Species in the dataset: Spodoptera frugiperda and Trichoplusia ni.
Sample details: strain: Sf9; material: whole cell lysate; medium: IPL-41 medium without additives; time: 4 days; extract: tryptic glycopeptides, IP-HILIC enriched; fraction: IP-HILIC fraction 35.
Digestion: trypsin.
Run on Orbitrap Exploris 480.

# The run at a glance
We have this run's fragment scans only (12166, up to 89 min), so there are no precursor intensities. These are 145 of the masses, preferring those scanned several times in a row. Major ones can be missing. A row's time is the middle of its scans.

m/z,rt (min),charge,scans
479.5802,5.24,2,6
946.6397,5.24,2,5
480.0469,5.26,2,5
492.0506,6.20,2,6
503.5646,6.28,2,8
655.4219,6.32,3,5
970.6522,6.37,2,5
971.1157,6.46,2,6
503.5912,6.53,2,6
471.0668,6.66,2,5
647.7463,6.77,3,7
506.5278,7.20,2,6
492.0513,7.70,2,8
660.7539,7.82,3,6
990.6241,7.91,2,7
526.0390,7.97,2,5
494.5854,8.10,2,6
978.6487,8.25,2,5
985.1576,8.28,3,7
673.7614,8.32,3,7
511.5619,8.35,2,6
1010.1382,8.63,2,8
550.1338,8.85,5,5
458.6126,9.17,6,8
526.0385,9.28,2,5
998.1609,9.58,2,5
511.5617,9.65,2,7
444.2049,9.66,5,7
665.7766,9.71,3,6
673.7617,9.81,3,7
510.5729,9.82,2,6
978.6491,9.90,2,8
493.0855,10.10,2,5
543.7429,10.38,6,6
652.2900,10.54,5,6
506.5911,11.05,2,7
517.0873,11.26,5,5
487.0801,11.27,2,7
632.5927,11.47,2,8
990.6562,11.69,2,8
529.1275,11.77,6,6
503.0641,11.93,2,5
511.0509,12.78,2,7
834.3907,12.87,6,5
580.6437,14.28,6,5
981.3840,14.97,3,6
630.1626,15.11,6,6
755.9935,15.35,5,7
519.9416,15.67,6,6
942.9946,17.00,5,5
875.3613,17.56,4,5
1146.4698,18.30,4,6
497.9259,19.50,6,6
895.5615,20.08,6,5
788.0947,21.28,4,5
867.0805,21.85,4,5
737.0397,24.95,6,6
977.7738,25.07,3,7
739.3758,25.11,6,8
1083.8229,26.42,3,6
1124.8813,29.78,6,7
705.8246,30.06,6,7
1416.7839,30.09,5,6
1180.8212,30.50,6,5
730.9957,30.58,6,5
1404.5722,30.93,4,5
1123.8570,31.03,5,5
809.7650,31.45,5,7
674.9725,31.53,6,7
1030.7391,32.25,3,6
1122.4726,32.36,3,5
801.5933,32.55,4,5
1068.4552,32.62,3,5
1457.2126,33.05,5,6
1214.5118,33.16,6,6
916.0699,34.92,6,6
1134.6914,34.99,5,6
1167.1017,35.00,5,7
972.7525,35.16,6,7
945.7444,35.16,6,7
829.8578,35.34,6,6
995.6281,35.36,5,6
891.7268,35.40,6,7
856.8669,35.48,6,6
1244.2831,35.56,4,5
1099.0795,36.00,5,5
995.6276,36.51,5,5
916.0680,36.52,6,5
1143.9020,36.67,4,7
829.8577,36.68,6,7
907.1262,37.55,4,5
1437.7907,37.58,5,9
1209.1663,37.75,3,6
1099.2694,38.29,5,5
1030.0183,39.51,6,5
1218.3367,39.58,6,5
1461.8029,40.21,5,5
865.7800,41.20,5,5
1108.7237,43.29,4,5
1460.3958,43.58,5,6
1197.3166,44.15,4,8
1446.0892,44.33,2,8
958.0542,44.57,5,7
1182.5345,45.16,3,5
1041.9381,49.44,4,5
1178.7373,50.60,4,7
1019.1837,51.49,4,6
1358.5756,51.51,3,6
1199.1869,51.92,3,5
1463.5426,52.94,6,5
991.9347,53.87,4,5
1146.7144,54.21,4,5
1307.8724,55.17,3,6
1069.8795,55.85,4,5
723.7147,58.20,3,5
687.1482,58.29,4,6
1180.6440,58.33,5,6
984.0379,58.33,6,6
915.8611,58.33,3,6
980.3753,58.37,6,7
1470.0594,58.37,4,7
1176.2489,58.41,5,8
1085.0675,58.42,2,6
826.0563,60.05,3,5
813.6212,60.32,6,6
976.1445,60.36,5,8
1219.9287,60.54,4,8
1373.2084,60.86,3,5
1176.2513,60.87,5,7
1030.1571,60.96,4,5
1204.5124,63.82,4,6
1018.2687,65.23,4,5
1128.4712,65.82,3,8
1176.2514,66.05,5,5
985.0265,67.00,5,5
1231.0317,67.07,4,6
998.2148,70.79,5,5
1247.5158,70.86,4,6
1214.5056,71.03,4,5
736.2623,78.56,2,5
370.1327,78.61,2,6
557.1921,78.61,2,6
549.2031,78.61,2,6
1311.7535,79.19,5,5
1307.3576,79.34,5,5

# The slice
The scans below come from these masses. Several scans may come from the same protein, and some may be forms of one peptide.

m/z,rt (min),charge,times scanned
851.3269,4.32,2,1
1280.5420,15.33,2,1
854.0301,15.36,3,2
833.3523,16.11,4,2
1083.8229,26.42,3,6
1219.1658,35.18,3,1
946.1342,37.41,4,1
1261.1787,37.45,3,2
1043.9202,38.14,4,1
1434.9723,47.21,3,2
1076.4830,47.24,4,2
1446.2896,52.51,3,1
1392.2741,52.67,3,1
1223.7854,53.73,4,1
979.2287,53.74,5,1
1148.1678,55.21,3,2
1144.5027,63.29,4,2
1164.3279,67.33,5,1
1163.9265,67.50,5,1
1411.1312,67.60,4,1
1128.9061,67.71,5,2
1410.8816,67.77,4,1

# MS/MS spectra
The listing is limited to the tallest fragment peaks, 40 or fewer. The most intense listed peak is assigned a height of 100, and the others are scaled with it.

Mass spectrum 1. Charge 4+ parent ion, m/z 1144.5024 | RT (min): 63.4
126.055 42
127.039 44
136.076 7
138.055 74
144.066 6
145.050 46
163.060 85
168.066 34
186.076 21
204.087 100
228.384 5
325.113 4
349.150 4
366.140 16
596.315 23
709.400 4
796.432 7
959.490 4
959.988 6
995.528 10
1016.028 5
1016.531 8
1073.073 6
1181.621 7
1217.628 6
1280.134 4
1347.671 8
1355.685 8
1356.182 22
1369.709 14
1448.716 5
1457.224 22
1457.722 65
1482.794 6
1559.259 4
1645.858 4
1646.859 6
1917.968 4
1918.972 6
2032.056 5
Peak labels: y5 (596.315); y6 +L (709.400); y7 +S (796.432); y9 +AQ (995.528); y11 +SV (1181.621); y13 +ST (1369.709); y14 +I (1482.794); y15 +Y (1645.858); y18 +SNA (1917.968); y18++ (959.490); y19++ +L (1016.028); b3 +YNA (349.150); HexNAc fragment (138.055); HexNAc fragment (144.066); HexNAc-2H2O (168.066); HexNAc-H2O (186.076); HexNAc (204.087); HexHexNAc (366.140); Y0++ (1355.685); Y1++ (1457.224); Imm-Y (136.076); y18++ isotope (959.988); y19++ isotope (1016.531); Y0++ isotope (1356.182); Y1++ isotope (1457.722); y15 isotope (1646.859); y18 isotope (1918.972)
Peptide call: YN(+1864.63)ASMILSNAYISTSVAQSLPQSHK
Match probability: 0.90
Source protein: SFRICE_023687 (SFRICE_023687, A0A2H1WNF9)

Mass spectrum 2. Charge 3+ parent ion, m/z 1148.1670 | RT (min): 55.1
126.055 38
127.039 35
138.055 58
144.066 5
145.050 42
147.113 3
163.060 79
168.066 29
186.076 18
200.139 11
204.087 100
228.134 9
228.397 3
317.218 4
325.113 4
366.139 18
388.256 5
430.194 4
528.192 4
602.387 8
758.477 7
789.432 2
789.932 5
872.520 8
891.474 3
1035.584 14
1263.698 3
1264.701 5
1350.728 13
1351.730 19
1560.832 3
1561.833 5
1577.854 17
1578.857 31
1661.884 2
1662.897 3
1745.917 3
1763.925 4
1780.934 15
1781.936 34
Peak labels: y1 +K (147.113); y3 +GI (317.218); y4 +A (388.256); y6 +TI (602.387); y8 +GV (758.477); y9 +N (872.520); y10 +Y (1035.584); y12 +DI (1263.698); y13 +S (1350.728); b2 +NI (228.134); b4 +SD (430.194); a2 (200.139); HexNAc fragment (138.055); HexNAc fragment (144.066); HexNAc-2H2O (168.066); HexNAc-H2O (186.076); HexNAc (204.087); HexHexNAc (366.139); Hex2HexNAc (528.192); Y0++ (789.432); Y0 (1577.854); Y1 (1780.934); y12 isotope (1264.701); y13 isotope (1351.730); Y0 isotope (1578.857)
Peptide call: N(+1864.63)ISDIYNGVTIAGIK
Match probability: 0.90
Source protein: SFRICE_024302 (SFRICE_024302, A0A2H1WP45)

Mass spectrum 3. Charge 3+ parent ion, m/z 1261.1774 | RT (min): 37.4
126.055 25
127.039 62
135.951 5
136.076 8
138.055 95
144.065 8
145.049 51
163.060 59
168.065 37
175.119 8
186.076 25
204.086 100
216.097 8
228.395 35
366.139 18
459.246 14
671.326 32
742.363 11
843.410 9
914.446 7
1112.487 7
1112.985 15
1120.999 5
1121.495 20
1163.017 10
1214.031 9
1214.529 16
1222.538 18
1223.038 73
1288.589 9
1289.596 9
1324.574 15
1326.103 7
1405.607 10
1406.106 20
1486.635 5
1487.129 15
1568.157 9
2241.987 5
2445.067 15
Peak labels: y1 +R (175.119); y3 +HF (459.246); y5 +PD (671.326); y6 +A (742.363); y7 +T (843.410); y8 +A (914.446); HexNAc fragment (138.055); HexNAc fragment (144.065); HexNAc-2H2O (168.065); HexNAc-H2O (186.076); HexNAc (204.086); HexHexNAc (366.139); Y0++ (1120.999); Y1++ (1222.538); Imm-Y (136.076)
Peptide call: YGDETSEQFVGN(+1540.53)ATAPDHFR
Match probability: 0.90
Source protein: Semaphorin-1A-like (LOC118277937, A0A9R0DXK2)

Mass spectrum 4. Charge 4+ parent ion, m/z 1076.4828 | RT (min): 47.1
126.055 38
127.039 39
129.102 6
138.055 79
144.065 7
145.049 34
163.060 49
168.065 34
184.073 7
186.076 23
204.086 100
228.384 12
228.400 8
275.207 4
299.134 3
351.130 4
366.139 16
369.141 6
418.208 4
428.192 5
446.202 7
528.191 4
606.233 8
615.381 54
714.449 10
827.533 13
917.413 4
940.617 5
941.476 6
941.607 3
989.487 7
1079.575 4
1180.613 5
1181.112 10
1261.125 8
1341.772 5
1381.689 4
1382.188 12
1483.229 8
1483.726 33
Peak labels: y2 +KK (275.207); y6 (615.381); y7 +V (714.449); y8 +L (827.533); y9 +I (940.617); y13 (1341.772); y24++ (1261.125); b4 (299.134); b5 +F (446.202); b6 +C(+57.02) (606.233); b9 +PTI (917.413); y1-H2O (129.102); b5-H2O (428.192); a5 (418.208); HexNAc fragment (138.055); HexNAc fragment (144.065); HexNAc-2H2O (168.065); HexNAc-H2O (186.076); HexNAc (204.086); HexHexNAc (366.139); Hex2HexNAc (528.191); Y0++ (1381.689); Y1++ (1483.229)
Peptide call: SGPGFC(+57.02)PTIN(+1540.53)STSDGTNEILVPSGVKK
Match probability: 0.90
Source protein: SFRICE_024302 (SFRICE_024302, A0A2H1WP45)

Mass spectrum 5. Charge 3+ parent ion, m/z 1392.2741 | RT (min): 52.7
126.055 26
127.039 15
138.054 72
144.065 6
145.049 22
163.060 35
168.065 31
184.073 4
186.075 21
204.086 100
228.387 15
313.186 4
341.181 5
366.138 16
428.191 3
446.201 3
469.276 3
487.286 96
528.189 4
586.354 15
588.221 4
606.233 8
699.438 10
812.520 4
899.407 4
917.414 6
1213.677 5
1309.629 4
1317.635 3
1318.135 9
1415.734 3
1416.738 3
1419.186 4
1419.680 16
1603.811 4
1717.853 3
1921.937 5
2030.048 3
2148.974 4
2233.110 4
Peak labels: y5 (487.286); y6 +V (586.354); y7 +L (699.438); y8 +I (812.520); y12 (1213.677); y14 +SD (1415.734); y16 +ST (1603.811); y17 +N (1717.853); b5 (446.201); b6 +C(+57.02) (606.233); b9 +PTI (917.414); y5-H2O (469.276); b5-H2O (428.191); b6-H2O (588.221); b9-H2O (899.407); HexNAc fragment (138.054); HexNAc fragment (144.065); HexNAc-2H2O (168.065); HexNAc-H2O (186.075); HexNAc (204.086); HexHexNAc (366.138); Hex2HexNAc (528.189); Y0++ (1317.635); Y1++ (1419.186); internal-VPSG (341.181); Y0++ isotope (1318.135); y14 isotope (1416.738)
Peptide call: SGPGFC(+57.02)PTIN(+1540.53)STSDGTNEILVPSGVK
Match probability: 0.90
Source protein: SFRICE_024302 (SFRICE_024302, A0A2H1WP45)

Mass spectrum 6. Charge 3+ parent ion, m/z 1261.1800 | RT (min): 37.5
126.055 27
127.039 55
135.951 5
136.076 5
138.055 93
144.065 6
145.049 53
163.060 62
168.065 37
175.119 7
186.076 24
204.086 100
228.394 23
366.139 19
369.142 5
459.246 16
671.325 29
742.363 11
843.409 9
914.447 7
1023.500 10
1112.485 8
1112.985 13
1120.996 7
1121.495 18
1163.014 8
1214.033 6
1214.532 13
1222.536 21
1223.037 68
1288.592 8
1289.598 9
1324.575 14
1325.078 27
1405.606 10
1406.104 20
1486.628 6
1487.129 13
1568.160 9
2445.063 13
Peak labels: y1 +R (175.119); y3 +HF (459.246); y5 +PD (671.325); y6 +A (742.363); y7 +T (843.409); y8 +A (914.447); HexNAc fragment (138.055); HexNAc fragment (144.065); HexNAc-2H2O (168.065); HexNAc-H2O (186.076); HexNAc (204.086); HexHexNAc (366.139); Y0++ (1120.996); Y1++ (1222.536); Imm-Y (136.076); Y0++ isotope (1121.495)
Peptide call: YGDETSEQFVGN(+1540.53)ATAPDHFR
Match probability: 0.90
Source protein: Semaphorin-1A-like (LOC118277937, A0A9R0DXK2)

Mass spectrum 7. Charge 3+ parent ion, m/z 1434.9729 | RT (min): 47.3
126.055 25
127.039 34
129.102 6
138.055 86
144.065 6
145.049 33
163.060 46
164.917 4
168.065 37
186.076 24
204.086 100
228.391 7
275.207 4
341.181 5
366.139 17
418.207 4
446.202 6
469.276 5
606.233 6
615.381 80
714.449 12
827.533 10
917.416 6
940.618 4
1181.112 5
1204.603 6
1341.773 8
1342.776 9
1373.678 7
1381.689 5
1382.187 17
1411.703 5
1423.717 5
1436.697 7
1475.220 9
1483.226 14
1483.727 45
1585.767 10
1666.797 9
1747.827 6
Peak labels: y2 +KK (275.207); y6 (615.381); y7 +V (714.449); y8 +L (827.533); y9 +I (940.618); y13 (1341.773); b5 (446.202); b6 +C(+57.02) (606.233); b9 +PTI (917.416); y1-H2O (129.102); a5 (418.207); HexNAc fragment (138.055); HexNAc fragment (144.065); HexNAc-2H2O (168.065); HexNAc-H2O (186.076); HexNAc (204.086); HexHexNAc (366.139); Y0++ (1381.689); Y1++ (1483.226); internal-VPSG (341.181); internal-PSGVK (469.276); y13 isotope (1342.776); Y1++ isotope (1483.727)
Peptide call: SGPGFC(+57.02)PTIN(+1540.53)STSDGTNEILVPSGVKK
Match probability: 0.90
Source protein: SFRICE_024302 (SFRICE_024302, A0A2H1WP45)

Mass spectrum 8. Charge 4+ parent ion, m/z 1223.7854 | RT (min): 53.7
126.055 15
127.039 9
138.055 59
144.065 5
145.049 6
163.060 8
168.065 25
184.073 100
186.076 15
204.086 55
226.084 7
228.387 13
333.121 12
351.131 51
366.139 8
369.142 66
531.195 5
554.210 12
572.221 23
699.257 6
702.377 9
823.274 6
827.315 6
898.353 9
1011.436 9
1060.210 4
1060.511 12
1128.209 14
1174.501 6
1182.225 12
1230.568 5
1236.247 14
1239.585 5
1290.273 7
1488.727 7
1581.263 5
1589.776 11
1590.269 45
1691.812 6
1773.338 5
Peak labels: -
Peptide call: none found

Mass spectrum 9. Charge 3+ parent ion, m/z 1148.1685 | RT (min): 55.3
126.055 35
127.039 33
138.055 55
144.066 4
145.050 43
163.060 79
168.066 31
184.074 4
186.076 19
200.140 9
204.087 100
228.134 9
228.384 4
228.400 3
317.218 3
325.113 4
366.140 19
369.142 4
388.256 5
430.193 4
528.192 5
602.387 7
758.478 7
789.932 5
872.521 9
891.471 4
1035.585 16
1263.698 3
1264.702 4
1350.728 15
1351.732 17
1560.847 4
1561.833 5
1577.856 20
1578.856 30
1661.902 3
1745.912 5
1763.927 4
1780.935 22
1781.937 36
Peak labels: y3 +GIK (317.218); y4 +A (388.256); y6 +TI (602.387); y8 +GV (758.478); y9 +N (872.521); y10 +Y (1035.585); y12 +DI (1263.698); y13 +S (1350.728); b2 +NI (228.134); b4 +SD (430.193); a2 (200.140); HexNAc fragment (138.055); HexNAc fragment (144.066); HexNAc-2H2O (168.066); HexNAc-H2O (186.076); HexNAc (204.087); HexHexNAc (366.140); Hex2HexNAc (528.192); Y0 (1577.856); Y1 (1780.935); y12 isotope (1264.702); y13 isotope (1351.732); Y0 isotope (1578.856); Y1 isotope (1781.937)
Peptide call: N(+1864.63)ISDIYNGVTIAGIK
Match probability: 0.90
Source protein: SFRICE_024302 (SFRICE_024302, A0A2H1WP45)

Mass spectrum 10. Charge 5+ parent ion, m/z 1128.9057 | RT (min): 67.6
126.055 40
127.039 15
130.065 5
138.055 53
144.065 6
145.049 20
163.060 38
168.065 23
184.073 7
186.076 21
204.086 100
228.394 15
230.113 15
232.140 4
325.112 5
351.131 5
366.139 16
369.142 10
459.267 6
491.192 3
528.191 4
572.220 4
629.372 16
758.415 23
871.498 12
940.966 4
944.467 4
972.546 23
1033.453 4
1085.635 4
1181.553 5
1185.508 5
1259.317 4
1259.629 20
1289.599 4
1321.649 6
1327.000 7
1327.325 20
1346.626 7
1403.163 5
Peak labels: -
Peptide call: not identified

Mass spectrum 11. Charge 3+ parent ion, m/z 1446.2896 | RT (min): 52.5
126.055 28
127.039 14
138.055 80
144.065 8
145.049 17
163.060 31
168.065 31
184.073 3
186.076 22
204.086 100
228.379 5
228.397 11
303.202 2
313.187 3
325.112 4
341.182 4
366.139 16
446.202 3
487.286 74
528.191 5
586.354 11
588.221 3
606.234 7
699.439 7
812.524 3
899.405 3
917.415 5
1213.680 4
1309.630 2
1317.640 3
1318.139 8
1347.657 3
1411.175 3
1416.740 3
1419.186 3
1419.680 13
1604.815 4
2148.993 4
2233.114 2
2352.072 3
Peak labels: y3 +GVK (303.202); y5 +PS (487.286); y6 +V (586.354); y7 +L (699.439); y8 +I (812.524); y12 (1213.680); b5 (446.202); b6 +C(+57.02) (606.234); b9 +PTI (917.415); b6-H2O (588.221); b9-H2O (899.405); HexNAc fragment (138.055); HexNAc fragment (144.065); HexNAc-2H2O (168.065); HexNAc-H2O (186.076); HexNAc (204.086); HexHexNAc (366.139); Hex2HexNAc (528.191); Y0++ (1317.640); Y1++ (1419.186); internal-VPSG (341.182); Y0++ isotope (1318.139)
Peptide call: SGPGFC(+57.02)PTIN(+1702.58)STSDGTNEILVPSGVK
Match probability: 0.90
Source protein: SFRICE_024302 (SFRICE_024302, A0A2H1WP45)

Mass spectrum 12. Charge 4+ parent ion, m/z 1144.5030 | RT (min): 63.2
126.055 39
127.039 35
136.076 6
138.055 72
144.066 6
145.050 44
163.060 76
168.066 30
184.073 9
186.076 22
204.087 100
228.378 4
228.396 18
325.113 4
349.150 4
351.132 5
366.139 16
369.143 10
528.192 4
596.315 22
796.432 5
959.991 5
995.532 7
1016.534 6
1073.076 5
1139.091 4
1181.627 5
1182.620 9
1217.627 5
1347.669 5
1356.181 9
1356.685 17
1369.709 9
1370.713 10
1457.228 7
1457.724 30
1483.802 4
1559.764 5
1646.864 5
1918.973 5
Peak labels: -
Peptide call: unknown

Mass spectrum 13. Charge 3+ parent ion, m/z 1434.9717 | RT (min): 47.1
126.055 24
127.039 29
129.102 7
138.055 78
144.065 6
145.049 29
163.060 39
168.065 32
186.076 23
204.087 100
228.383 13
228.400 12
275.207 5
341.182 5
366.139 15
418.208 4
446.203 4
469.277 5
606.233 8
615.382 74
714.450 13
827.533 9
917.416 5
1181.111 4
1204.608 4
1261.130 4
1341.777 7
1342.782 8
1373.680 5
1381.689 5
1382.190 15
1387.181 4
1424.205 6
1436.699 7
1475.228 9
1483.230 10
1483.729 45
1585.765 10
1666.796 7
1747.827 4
Peak labels: y2 +KK (275.207); y6 (615.382); y7 +V (714.450); y8 +L (827.533); y13 (1341.777); y24++ (1261.130); b5 (446.203); b6 +C(+57.02) (606.233); b9 +PTI (917.416); y1-H2O (129.102); a5 (418.208); HexNAc fragment (138.055); HexNAc fragment (144.065); HexNAc-2H2O (168.065); HexNAc-H2O (186.076); HexNAc (204.087); HexHexNAc (366.139); Y0++ (1381.689); Y1++ (1483.230); internal-VPSG (341.182); internal-PSGVK (469.277); y13 isotope (1342.782); Y0++ isotope (1382.190)
Peptide call: SGPGFC(+57.02)PTIN(+1540.53)STSDGTNEILVPSGVKK
Match probability: 0.90
Source protein: SFRICE_024302 (SFRICE_024302, A0A2H1WP45)

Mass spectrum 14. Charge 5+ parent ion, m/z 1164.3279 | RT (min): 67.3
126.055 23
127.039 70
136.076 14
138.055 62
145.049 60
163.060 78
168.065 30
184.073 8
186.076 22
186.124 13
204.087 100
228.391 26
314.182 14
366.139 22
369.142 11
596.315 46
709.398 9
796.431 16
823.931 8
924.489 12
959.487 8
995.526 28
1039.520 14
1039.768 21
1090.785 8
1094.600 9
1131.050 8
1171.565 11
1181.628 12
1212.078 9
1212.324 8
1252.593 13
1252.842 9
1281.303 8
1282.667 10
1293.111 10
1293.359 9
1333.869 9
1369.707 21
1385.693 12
Peak labels: -
Peptide call: no reliable match

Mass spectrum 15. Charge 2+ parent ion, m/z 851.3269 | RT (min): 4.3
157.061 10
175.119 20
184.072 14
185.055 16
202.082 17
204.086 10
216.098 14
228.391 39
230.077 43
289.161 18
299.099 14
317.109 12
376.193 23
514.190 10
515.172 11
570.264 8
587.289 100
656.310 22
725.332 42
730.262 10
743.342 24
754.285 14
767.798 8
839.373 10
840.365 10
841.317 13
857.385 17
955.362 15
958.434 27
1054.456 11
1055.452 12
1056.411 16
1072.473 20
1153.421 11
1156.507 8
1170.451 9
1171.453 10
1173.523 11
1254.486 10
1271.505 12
Peak labels: y1 +R (175.119); y2 +N (289.161); y3 +S (376.193); y5 +PN (587.289); y6 +S(+79.97) (754.285); y7 +S (841.317); y8 +N (955.362); y9 +T (1056.411); y10 +N (1170.451); y11 +T (1271.505); b2 +NN(+0.98) (230.077); b3 +S (317.109); y5-NH3 (570.264); y6-H3PO4 (656.310); y7-H3PO4 (743.342); y8-H3PO4 (857.385); y9-H3PO4 (958.434); y10-H3PO4 (1072.473); y10-NH3 (1153.421); y11-H3PO4 (1173.523); b3-H2O (299.099); b5-H2O (514.190); b5-NH3 (515.172); b7-NH3 (730.262); a2 (202.082); internal-NT (216.098); y10 isotope (1171.453)
Peptide call: NN(+0.98)SNTNTNSS(+79.97)PNSNR
Match probability: 0.45
Other contenders: N(+0.98)NSNTNTNSS(+79.97)PNSNR (0.45)
Source protein: SFRICE_003466 (SFRICE_003466, A0A2H1V2D8)

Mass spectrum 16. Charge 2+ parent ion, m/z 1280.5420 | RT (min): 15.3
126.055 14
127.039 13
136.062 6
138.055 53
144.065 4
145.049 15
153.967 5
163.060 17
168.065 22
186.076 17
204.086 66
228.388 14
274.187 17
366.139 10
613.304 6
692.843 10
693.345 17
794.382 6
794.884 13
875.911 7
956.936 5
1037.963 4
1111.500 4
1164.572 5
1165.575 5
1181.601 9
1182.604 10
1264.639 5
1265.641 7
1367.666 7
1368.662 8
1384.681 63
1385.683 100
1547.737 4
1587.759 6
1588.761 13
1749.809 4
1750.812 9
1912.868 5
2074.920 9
Peak labels: y2 +VR (274.187); y5 +SHD (613.304); HexNAc fragment (138.055); HexNAc fragment (144.065); HexNAc-2H2O (168.065); HexNAc-H2O (186.076); HexNAc (204.086); HexHexNAc (366.139); Y1++ (692.843); Y2++ (794.382); Y0 (1181.601); Y1 (1384.681); Y2 (1587.759); Y3 (1749.809); Y0 isotope (1182.604); Y1 isotope (1385.683)
Peptide call: NLNN(+1378.48)ISHDVR
Match probability: 0.90
Source protein: SFRICE_024302 (SFRICE_024302, A0A2H1WP45)

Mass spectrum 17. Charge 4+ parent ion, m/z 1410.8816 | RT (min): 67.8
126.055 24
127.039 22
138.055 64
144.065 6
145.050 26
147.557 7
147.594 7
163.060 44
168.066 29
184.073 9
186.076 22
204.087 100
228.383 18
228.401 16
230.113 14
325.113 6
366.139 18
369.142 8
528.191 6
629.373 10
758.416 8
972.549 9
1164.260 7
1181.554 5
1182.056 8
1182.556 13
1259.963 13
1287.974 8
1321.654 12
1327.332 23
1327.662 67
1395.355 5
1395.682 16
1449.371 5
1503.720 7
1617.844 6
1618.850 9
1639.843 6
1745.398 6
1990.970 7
Peak labels: -
Peptide call: unidentified

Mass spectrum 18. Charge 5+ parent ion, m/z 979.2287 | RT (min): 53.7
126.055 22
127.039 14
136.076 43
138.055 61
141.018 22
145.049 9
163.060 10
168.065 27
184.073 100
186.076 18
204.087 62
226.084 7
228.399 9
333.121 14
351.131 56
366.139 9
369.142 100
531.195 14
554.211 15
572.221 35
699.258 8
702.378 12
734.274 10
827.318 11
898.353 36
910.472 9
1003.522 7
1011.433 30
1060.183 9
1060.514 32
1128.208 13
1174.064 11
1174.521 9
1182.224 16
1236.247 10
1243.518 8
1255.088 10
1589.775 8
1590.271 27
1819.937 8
Peak labels: -
Peptide call: none found

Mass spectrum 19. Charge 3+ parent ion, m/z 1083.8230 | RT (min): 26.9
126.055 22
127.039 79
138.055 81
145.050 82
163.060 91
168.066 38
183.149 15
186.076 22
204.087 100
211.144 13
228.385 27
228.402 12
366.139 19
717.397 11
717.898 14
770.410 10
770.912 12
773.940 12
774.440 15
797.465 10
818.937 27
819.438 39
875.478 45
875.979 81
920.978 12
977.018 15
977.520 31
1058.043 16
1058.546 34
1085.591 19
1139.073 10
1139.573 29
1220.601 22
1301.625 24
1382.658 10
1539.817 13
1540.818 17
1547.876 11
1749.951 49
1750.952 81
Peak labels: y7 (797.465); y13++ (717.397); b2 +IP (211.144); b8-H2O (819.438); a2 (183.149); HexNAc fragment (138.055); HexNAc-2H2O (168.066); HexNAc-H2O (186.076); HexNAc (204.087); HexHexNAc (366.139); Y0++ (773.940); Y1++ (875.478); Y2++ (977.018); Y3++ (1058.043); Y4++ (1139.073); Y1 (1749.951); y13++ isotope (717.898); Y0++ isotope (774.440); Y1++ isotope (875.979); Y2++ isotope (977.520); Y3++ isotope (1058.546); Y1 isotope (1750.952)
Peptide call: IPPQTN(+1702.58)VSHVVTVR
Match probability: 0.90
Source protein: Translocon-associated protein subunit beta (LOC118272400, A0A2H1VMR9)

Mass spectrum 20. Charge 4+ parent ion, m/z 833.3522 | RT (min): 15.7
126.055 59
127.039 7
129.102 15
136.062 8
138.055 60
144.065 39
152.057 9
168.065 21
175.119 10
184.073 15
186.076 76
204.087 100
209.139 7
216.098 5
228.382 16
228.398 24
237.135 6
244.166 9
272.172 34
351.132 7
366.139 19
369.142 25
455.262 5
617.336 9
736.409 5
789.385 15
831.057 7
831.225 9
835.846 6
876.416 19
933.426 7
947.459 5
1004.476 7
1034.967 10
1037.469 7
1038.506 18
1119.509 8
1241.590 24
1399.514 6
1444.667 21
Peak labels: y1 +R (175.119); y5 (617.336); y7 +GD (789.385); y8 +S (876.416); y9 +A (947.459); y10 +G (1004.476); y11 +D (1119.509); b2 +HV (237.135); a2 (209.139)
Peptide call: HVPSSSKS(+79.97)PS(+79.97)PTPSASANETTDGASGDSQVQR with an M+1 precursor
Match probability: 0.15
Other contenders: HVPS(+79.97)SSKS(+79.97)PSPTPSASANETTDGASGDSQVQR with an M+1 precursor (0.05); HVPS(+79.97)SSKSPS(+79.97)PTPSASANETTDGASGDSQVQR with an M+1 precursor (0.05)
Same sequence; the site is what is uncertain.
Source protein: SFRICE_016460 (SFRICE_016460, A0A2H1W3F4), if the peptide is right

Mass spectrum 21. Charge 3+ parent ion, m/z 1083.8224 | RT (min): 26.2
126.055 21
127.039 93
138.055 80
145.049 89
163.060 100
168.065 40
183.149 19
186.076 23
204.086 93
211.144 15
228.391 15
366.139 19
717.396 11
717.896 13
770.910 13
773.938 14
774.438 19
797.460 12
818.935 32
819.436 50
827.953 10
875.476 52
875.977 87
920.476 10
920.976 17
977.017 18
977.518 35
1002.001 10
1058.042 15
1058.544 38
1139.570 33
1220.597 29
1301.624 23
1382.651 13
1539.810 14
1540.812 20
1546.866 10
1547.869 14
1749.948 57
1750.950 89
Peak labels: y7 (797.460); y13++ (717.396); b2 +IP (211.144); b8-H2O (819.436); a2 (183.149); HexNAc fragment (138.055); HexNAc-2H2O (168.065); HexNAc-H2O (186.076); HexNAc (204.086); HexHexNAc (366.139); Y0++ (773.938); Y1++ (875.476); Y2++ (977.017); Y3++ (1058.042); Y0 (1546.866); Y1 (1749.948); y13++ isotope (717.896); Y0++ isotope (774.438); Y1++ isotope (875.977); Y2++ isotope (977.518); Y0 isotope (1547.869); Y1 isotope (1750.950)
Peptide call: IPPQTN(+1702.58)VSHVVTVR
Match probability: 0.90
Source protein: Translocon-associated protein subunit beta (LOC118272400, A0A2H1VMR9)

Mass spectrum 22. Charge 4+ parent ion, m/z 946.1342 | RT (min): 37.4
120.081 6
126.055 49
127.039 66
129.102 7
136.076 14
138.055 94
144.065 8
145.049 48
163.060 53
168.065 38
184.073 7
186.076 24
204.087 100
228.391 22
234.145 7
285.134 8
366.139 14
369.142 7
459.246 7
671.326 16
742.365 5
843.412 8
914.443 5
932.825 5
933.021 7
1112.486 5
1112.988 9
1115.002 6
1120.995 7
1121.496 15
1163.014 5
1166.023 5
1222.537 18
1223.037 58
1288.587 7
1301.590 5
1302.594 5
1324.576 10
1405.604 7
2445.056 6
Peak labels: y3 +HFR (459.246); y5 +PD (671.326); y6 +A (742.365); y7 +T (843.412); y8 +A (914.443); HexNAc fragment (138.055); HexNAc fragment (144.065); HexNAc-2H2O (168.065); HexNAc-H2O (186.076); HexNAc (204.087); HexHexNAc (366.139); Y0++ (1120.995); Y1++ (1222.537); internal-HF (285.134); Imm-F (120.081); Imm-Y (136.076); Y0++ isotope (1121.496)
Peptide call: YGDETSEQFVGN(+1540.53)ATAPDHFR
Match probability: 0.90
Source protein: Semaphorin-1A-like (LOC118277937, A0A9R0DXK2)

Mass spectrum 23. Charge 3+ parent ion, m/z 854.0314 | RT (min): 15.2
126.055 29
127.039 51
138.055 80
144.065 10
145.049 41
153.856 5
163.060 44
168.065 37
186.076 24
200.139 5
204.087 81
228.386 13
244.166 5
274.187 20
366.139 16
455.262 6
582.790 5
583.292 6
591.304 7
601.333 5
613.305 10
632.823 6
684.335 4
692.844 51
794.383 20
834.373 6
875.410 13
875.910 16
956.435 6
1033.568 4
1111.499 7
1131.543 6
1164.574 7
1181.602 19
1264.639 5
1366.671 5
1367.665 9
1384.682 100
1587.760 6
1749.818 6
Peak labels: y2 +VR (274.187); y5 +SHD (613.305); a2 (200.139); HexNAc fragment (138.055); HexNAc fragment (144.065); HexNAc-2H2O (168.065); HexNAc-H2O (186.076); HexNAc (204.087); HexHexNAc (366.139); Y0++ (591.304); Y1++ (692.844); Y2++ (794.383); Y3++ (875.410); Y4++ (956.435); Y0 (1181.602); Y1 (1384.682); Y2 (1587.760); Y3 (1749.818); internal-LNNI (455.262); Y3++ isotope (875.910)
Peptide call: NLNN(+1378.48)ISHDVR
Match probability: 0.90
Source protein: SFRICE_024302 (SFRICE_024302, A0A2H1WP45)

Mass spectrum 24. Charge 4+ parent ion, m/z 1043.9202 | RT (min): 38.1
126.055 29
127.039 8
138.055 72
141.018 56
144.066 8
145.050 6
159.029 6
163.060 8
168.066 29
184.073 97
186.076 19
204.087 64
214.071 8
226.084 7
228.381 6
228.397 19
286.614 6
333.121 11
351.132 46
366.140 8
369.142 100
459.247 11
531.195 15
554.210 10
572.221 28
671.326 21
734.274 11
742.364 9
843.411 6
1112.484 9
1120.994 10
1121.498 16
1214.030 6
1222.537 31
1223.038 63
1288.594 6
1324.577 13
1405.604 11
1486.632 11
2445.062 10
Peak labels: y3 +HFR (459.247); y5 +PD (671.326); y6 +A (742.364); y7 +T (843.411); HexNAc fragment (138.055); HexNAc fragment (144.066); HexNAc-2H2O (168.066); HexNAc-H2O (186.076); HexNAc (204.087); HexHexNAc (366.140); Y0++ (1120.994); Y1++ (1222.537); Y0++ isotope (1121.498); Y1++ isotope (1223.038)
Peptide call: YGDETSEQFVGN(+1930.69)ATAPDHFR with an M+1 precursor
Match probability: 0.90
Source protein: Semaphorin-1A-like (LOC118277937, A0A9R0DXK2)

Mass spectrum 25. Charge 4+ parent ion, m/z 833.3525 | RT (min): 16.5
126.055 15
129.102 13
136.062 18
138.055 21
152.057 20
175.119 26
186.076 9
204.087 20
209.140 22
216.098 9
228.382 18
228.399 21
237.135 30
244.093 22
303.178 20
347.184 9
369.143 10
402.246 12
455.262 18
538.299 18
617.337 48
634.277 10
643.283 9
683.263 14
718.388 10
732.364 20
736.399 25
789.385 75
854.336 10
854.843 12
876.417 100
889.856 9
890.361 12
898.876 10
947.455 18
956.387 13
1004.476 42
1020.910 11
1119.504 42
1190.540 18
Peak labels: y1 +R (175.119); y2 +Q (303.178); y3 +V (402.246); y5 +SQ (617.337); y6 +D (732.364); y7 +G (789.385); y8 +S (876.417); y9 +A (947.455); y10 +G (1004.476); y11 +D (1119.504); b2 +HV (237.135); a2 (209.140); internal-SQ (216.098); internal-NE (244.093)
Peptide call: HVPSSSKS(+79.97)PS(+79.97)PTPSASANETTDGASGDSQVQR with an M+1 precursor
Match probability: 0.15
Other contenders: HVPS(+79.97)SSKSPS(+79.97)PTPSASANETTDGASGDSQVQR with an M+1 precursor (0.05); HVPSS(+79.97)SKSPS(+79.97)PTPSASANETTDGASGDSQVQR with an M+1 precursor (0.05); HVPSSS(+79.97)KSPS(+79.97)PTPSASANETTDGASGDSQVQR with an M+1 precursor (0.05)
Same sequence; the site is what is uncertain.
Source protein: SFRICE_016460 (SFRICE_016460, A0A2H1W3F4), if the peptide is right

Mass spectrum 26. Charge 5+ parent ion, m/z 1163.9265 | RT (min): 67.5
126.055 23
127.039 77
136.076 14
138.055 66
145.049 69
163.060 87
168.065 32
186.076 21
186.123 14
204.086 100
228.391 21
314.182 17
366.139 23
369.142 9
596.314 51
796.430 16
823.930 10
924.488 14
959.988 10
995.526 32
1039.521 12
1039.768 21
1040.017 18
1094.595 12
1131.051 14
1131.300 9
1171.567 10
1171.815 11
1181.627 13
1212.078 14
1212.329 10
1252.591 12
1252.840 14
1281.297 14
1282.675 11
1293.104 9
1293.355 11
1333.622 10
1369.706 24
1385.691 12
Peak labels: -
Peptide call: no reliable match

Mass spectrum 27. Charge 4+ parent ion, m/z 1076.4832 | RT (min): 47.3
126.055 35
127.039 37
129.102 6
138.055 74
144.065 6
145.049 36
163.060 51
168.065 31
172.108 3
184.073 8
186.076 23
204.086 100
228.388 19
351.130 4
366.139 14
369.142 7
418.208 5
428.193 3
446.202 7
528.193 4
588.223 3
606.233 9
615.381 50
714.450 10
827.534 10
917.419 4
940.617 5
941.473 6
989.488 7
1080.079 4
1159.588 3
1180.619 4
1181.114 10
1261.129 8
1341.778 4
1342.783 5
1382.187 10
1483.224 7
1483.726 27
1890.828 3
Peak labels: -
Peptide call: unidentified

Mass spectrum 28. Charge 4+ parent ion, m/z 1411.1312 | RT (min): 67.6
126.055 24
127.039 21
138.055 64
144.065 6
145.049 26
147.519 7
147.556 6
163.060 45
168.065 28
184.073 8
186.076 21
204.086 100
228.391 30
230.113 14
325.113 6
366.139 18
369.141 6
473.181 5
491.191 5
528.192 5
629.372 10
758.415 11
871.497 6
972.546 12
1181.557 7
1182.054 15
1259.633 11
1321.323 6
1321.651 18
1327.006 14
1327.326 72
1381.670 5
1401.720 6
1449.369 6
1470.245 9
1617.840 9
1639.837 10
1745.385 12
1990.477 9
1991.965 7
Peak labels: -
Peptide call: no reliable match

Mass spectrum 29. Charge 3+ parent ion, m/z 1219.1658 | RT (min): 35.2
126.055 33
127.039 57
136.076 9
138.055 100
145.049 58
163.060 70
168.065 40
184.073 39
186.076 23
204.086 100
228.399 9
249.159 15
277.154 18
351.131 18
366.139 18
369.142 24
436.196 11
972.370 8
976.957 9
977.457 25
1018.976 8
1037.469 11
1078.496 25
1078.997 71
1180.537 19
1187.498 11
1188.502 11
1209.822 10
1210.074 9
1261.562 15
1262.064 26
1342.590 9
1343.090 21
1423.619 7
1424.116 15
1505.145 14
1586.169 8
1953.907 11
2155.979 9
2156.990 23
Peak labels: y3 +TC(+57.02)R (436.196); y7 (972.370); y9 +SK (1187.498); b2 +YI (277.154); a2 (249.159); HexNAc fragment (138.055); HexNAc-2H2O (168.065); HexNAc-H2O (186.076); HexNAc (204.086); HexHexNAc (366.139); Y0++ (976.957); Y1++ (1078.496); Y1 (2155.979); Imm-Y (136.076); y9 isotope (1188.502)
Peptide call: YIIYN(+1702.58)VSKEEYDTC(+57.02)R
Match probability: 0.90
Source protein: Ephrin-B2a (LOC118279735, A0A2H1V114)

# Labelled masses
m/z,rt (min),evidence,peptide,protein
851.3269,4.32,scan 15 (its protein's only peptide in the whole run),NN(+0.98)SNTNTNSS(+79.97)PNSNR (uncertain),SFRICE_003466 (A0A2H1V2D8) (rests on one peptide)
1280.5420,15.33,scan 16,NLNN(+1378.48)ISHDVR,SFRICE_024302 (A0A2H1WP45)
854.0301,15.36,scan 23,NLNN(+1378.48)ISHDVR,SFRICE_024302 (A0A2H1WP45)
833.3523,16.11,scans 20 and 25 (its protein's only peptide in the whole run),HVPSSSKS(+79.97)PS(+79.97)PTPSASANETTDGASGDSQVQR with an M+1 precursor (only a guess),"SFRICE_016460 (A0A2H1W3F4), if the peptide is right (rests on one peptide)"
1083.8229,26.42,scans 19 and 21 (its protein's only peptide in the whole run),IPPQTN(+1702.58)VSHVVTVR,Translocon-associated protein subunit beta (A0A2H1VMR9) (rests on one peptide)
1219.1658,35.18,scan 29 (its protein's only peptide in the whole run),YIIYN(+1702.58)VSKEEYDTC(+57.02)R,Ephrin-B2a (A0A2H1V114) (rests on one peptide)
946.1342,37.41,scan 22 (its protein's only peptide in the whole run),YGDETSEQFVGN(+1540.53)ATAPDHFR,Semaphorin-1A-like (A0A9R0DXK2) (rests on one peptide)
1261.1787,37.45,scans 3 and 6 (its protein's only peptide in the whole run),YGDETSEQFVGN(+1540.53)ATAPDHFR,Semaphorin-1A-like (A0A9R0DXK2) (rests on one peptide)
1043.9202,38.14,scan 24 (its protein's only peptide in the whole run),YGDETSEQFVGN(+1930.69)ATAPDHFR with an M+1 precursor,Semaphorin-1A-like (A0A9R0DXK2) (rests on one peptide)
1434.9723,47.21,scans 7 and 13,SGPGFC(+57.02)PTIN(+1540.53)STSDGTNEILVPSGVKK,SFRICE_024302 (A0A2H1WP45)
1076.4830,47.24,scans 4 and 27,SGPGFC(+57.02)PTIN(+1540.53)STSDGTNEILVPSGVKK,SFRICE_024302 (A0A2H1WP45)
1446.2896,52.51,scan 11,SGPGFC(+57.02)PTIN(+1702.58)STSDGTNEILVPSGVK,SFRICE_024302 (A0A2H1WP45)
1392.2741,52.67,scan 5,SGPGFC(+57.02)PTIN(+1540.53)STSDGTNEILVPSGVK,SFRICE_024302 (A0A2H1WP45)
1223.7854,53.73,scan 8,unknown,-
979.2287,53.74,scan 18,unknown,-
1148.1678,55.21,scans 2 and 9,N(+1864.63)ISDIYNGVTIAGIK,SFRICE_024302 (A0A2H1WP45)
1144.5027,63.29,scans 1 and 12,YN(+1864.63)ASMILSNAYISTSVAQSLPQSHK,SFRICE_023687 (A0A2H1WNF9)
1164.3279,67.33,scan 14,unknown,-
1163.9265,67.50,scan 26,unknown,-
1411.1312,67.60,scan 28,unknown,-
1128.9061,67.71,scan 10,unknown,-
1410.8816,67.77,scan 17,unknown,-

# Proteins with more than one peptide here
- Scans 2, 4, 5, 7, 9, 11, 13, 16 and 23: 4 peptides of SFRICE_024302 (SFRICE_024302, A0A2H1WP45). These scans cover residues 194-203, 753-779 and 940-954 of its 1968 residues.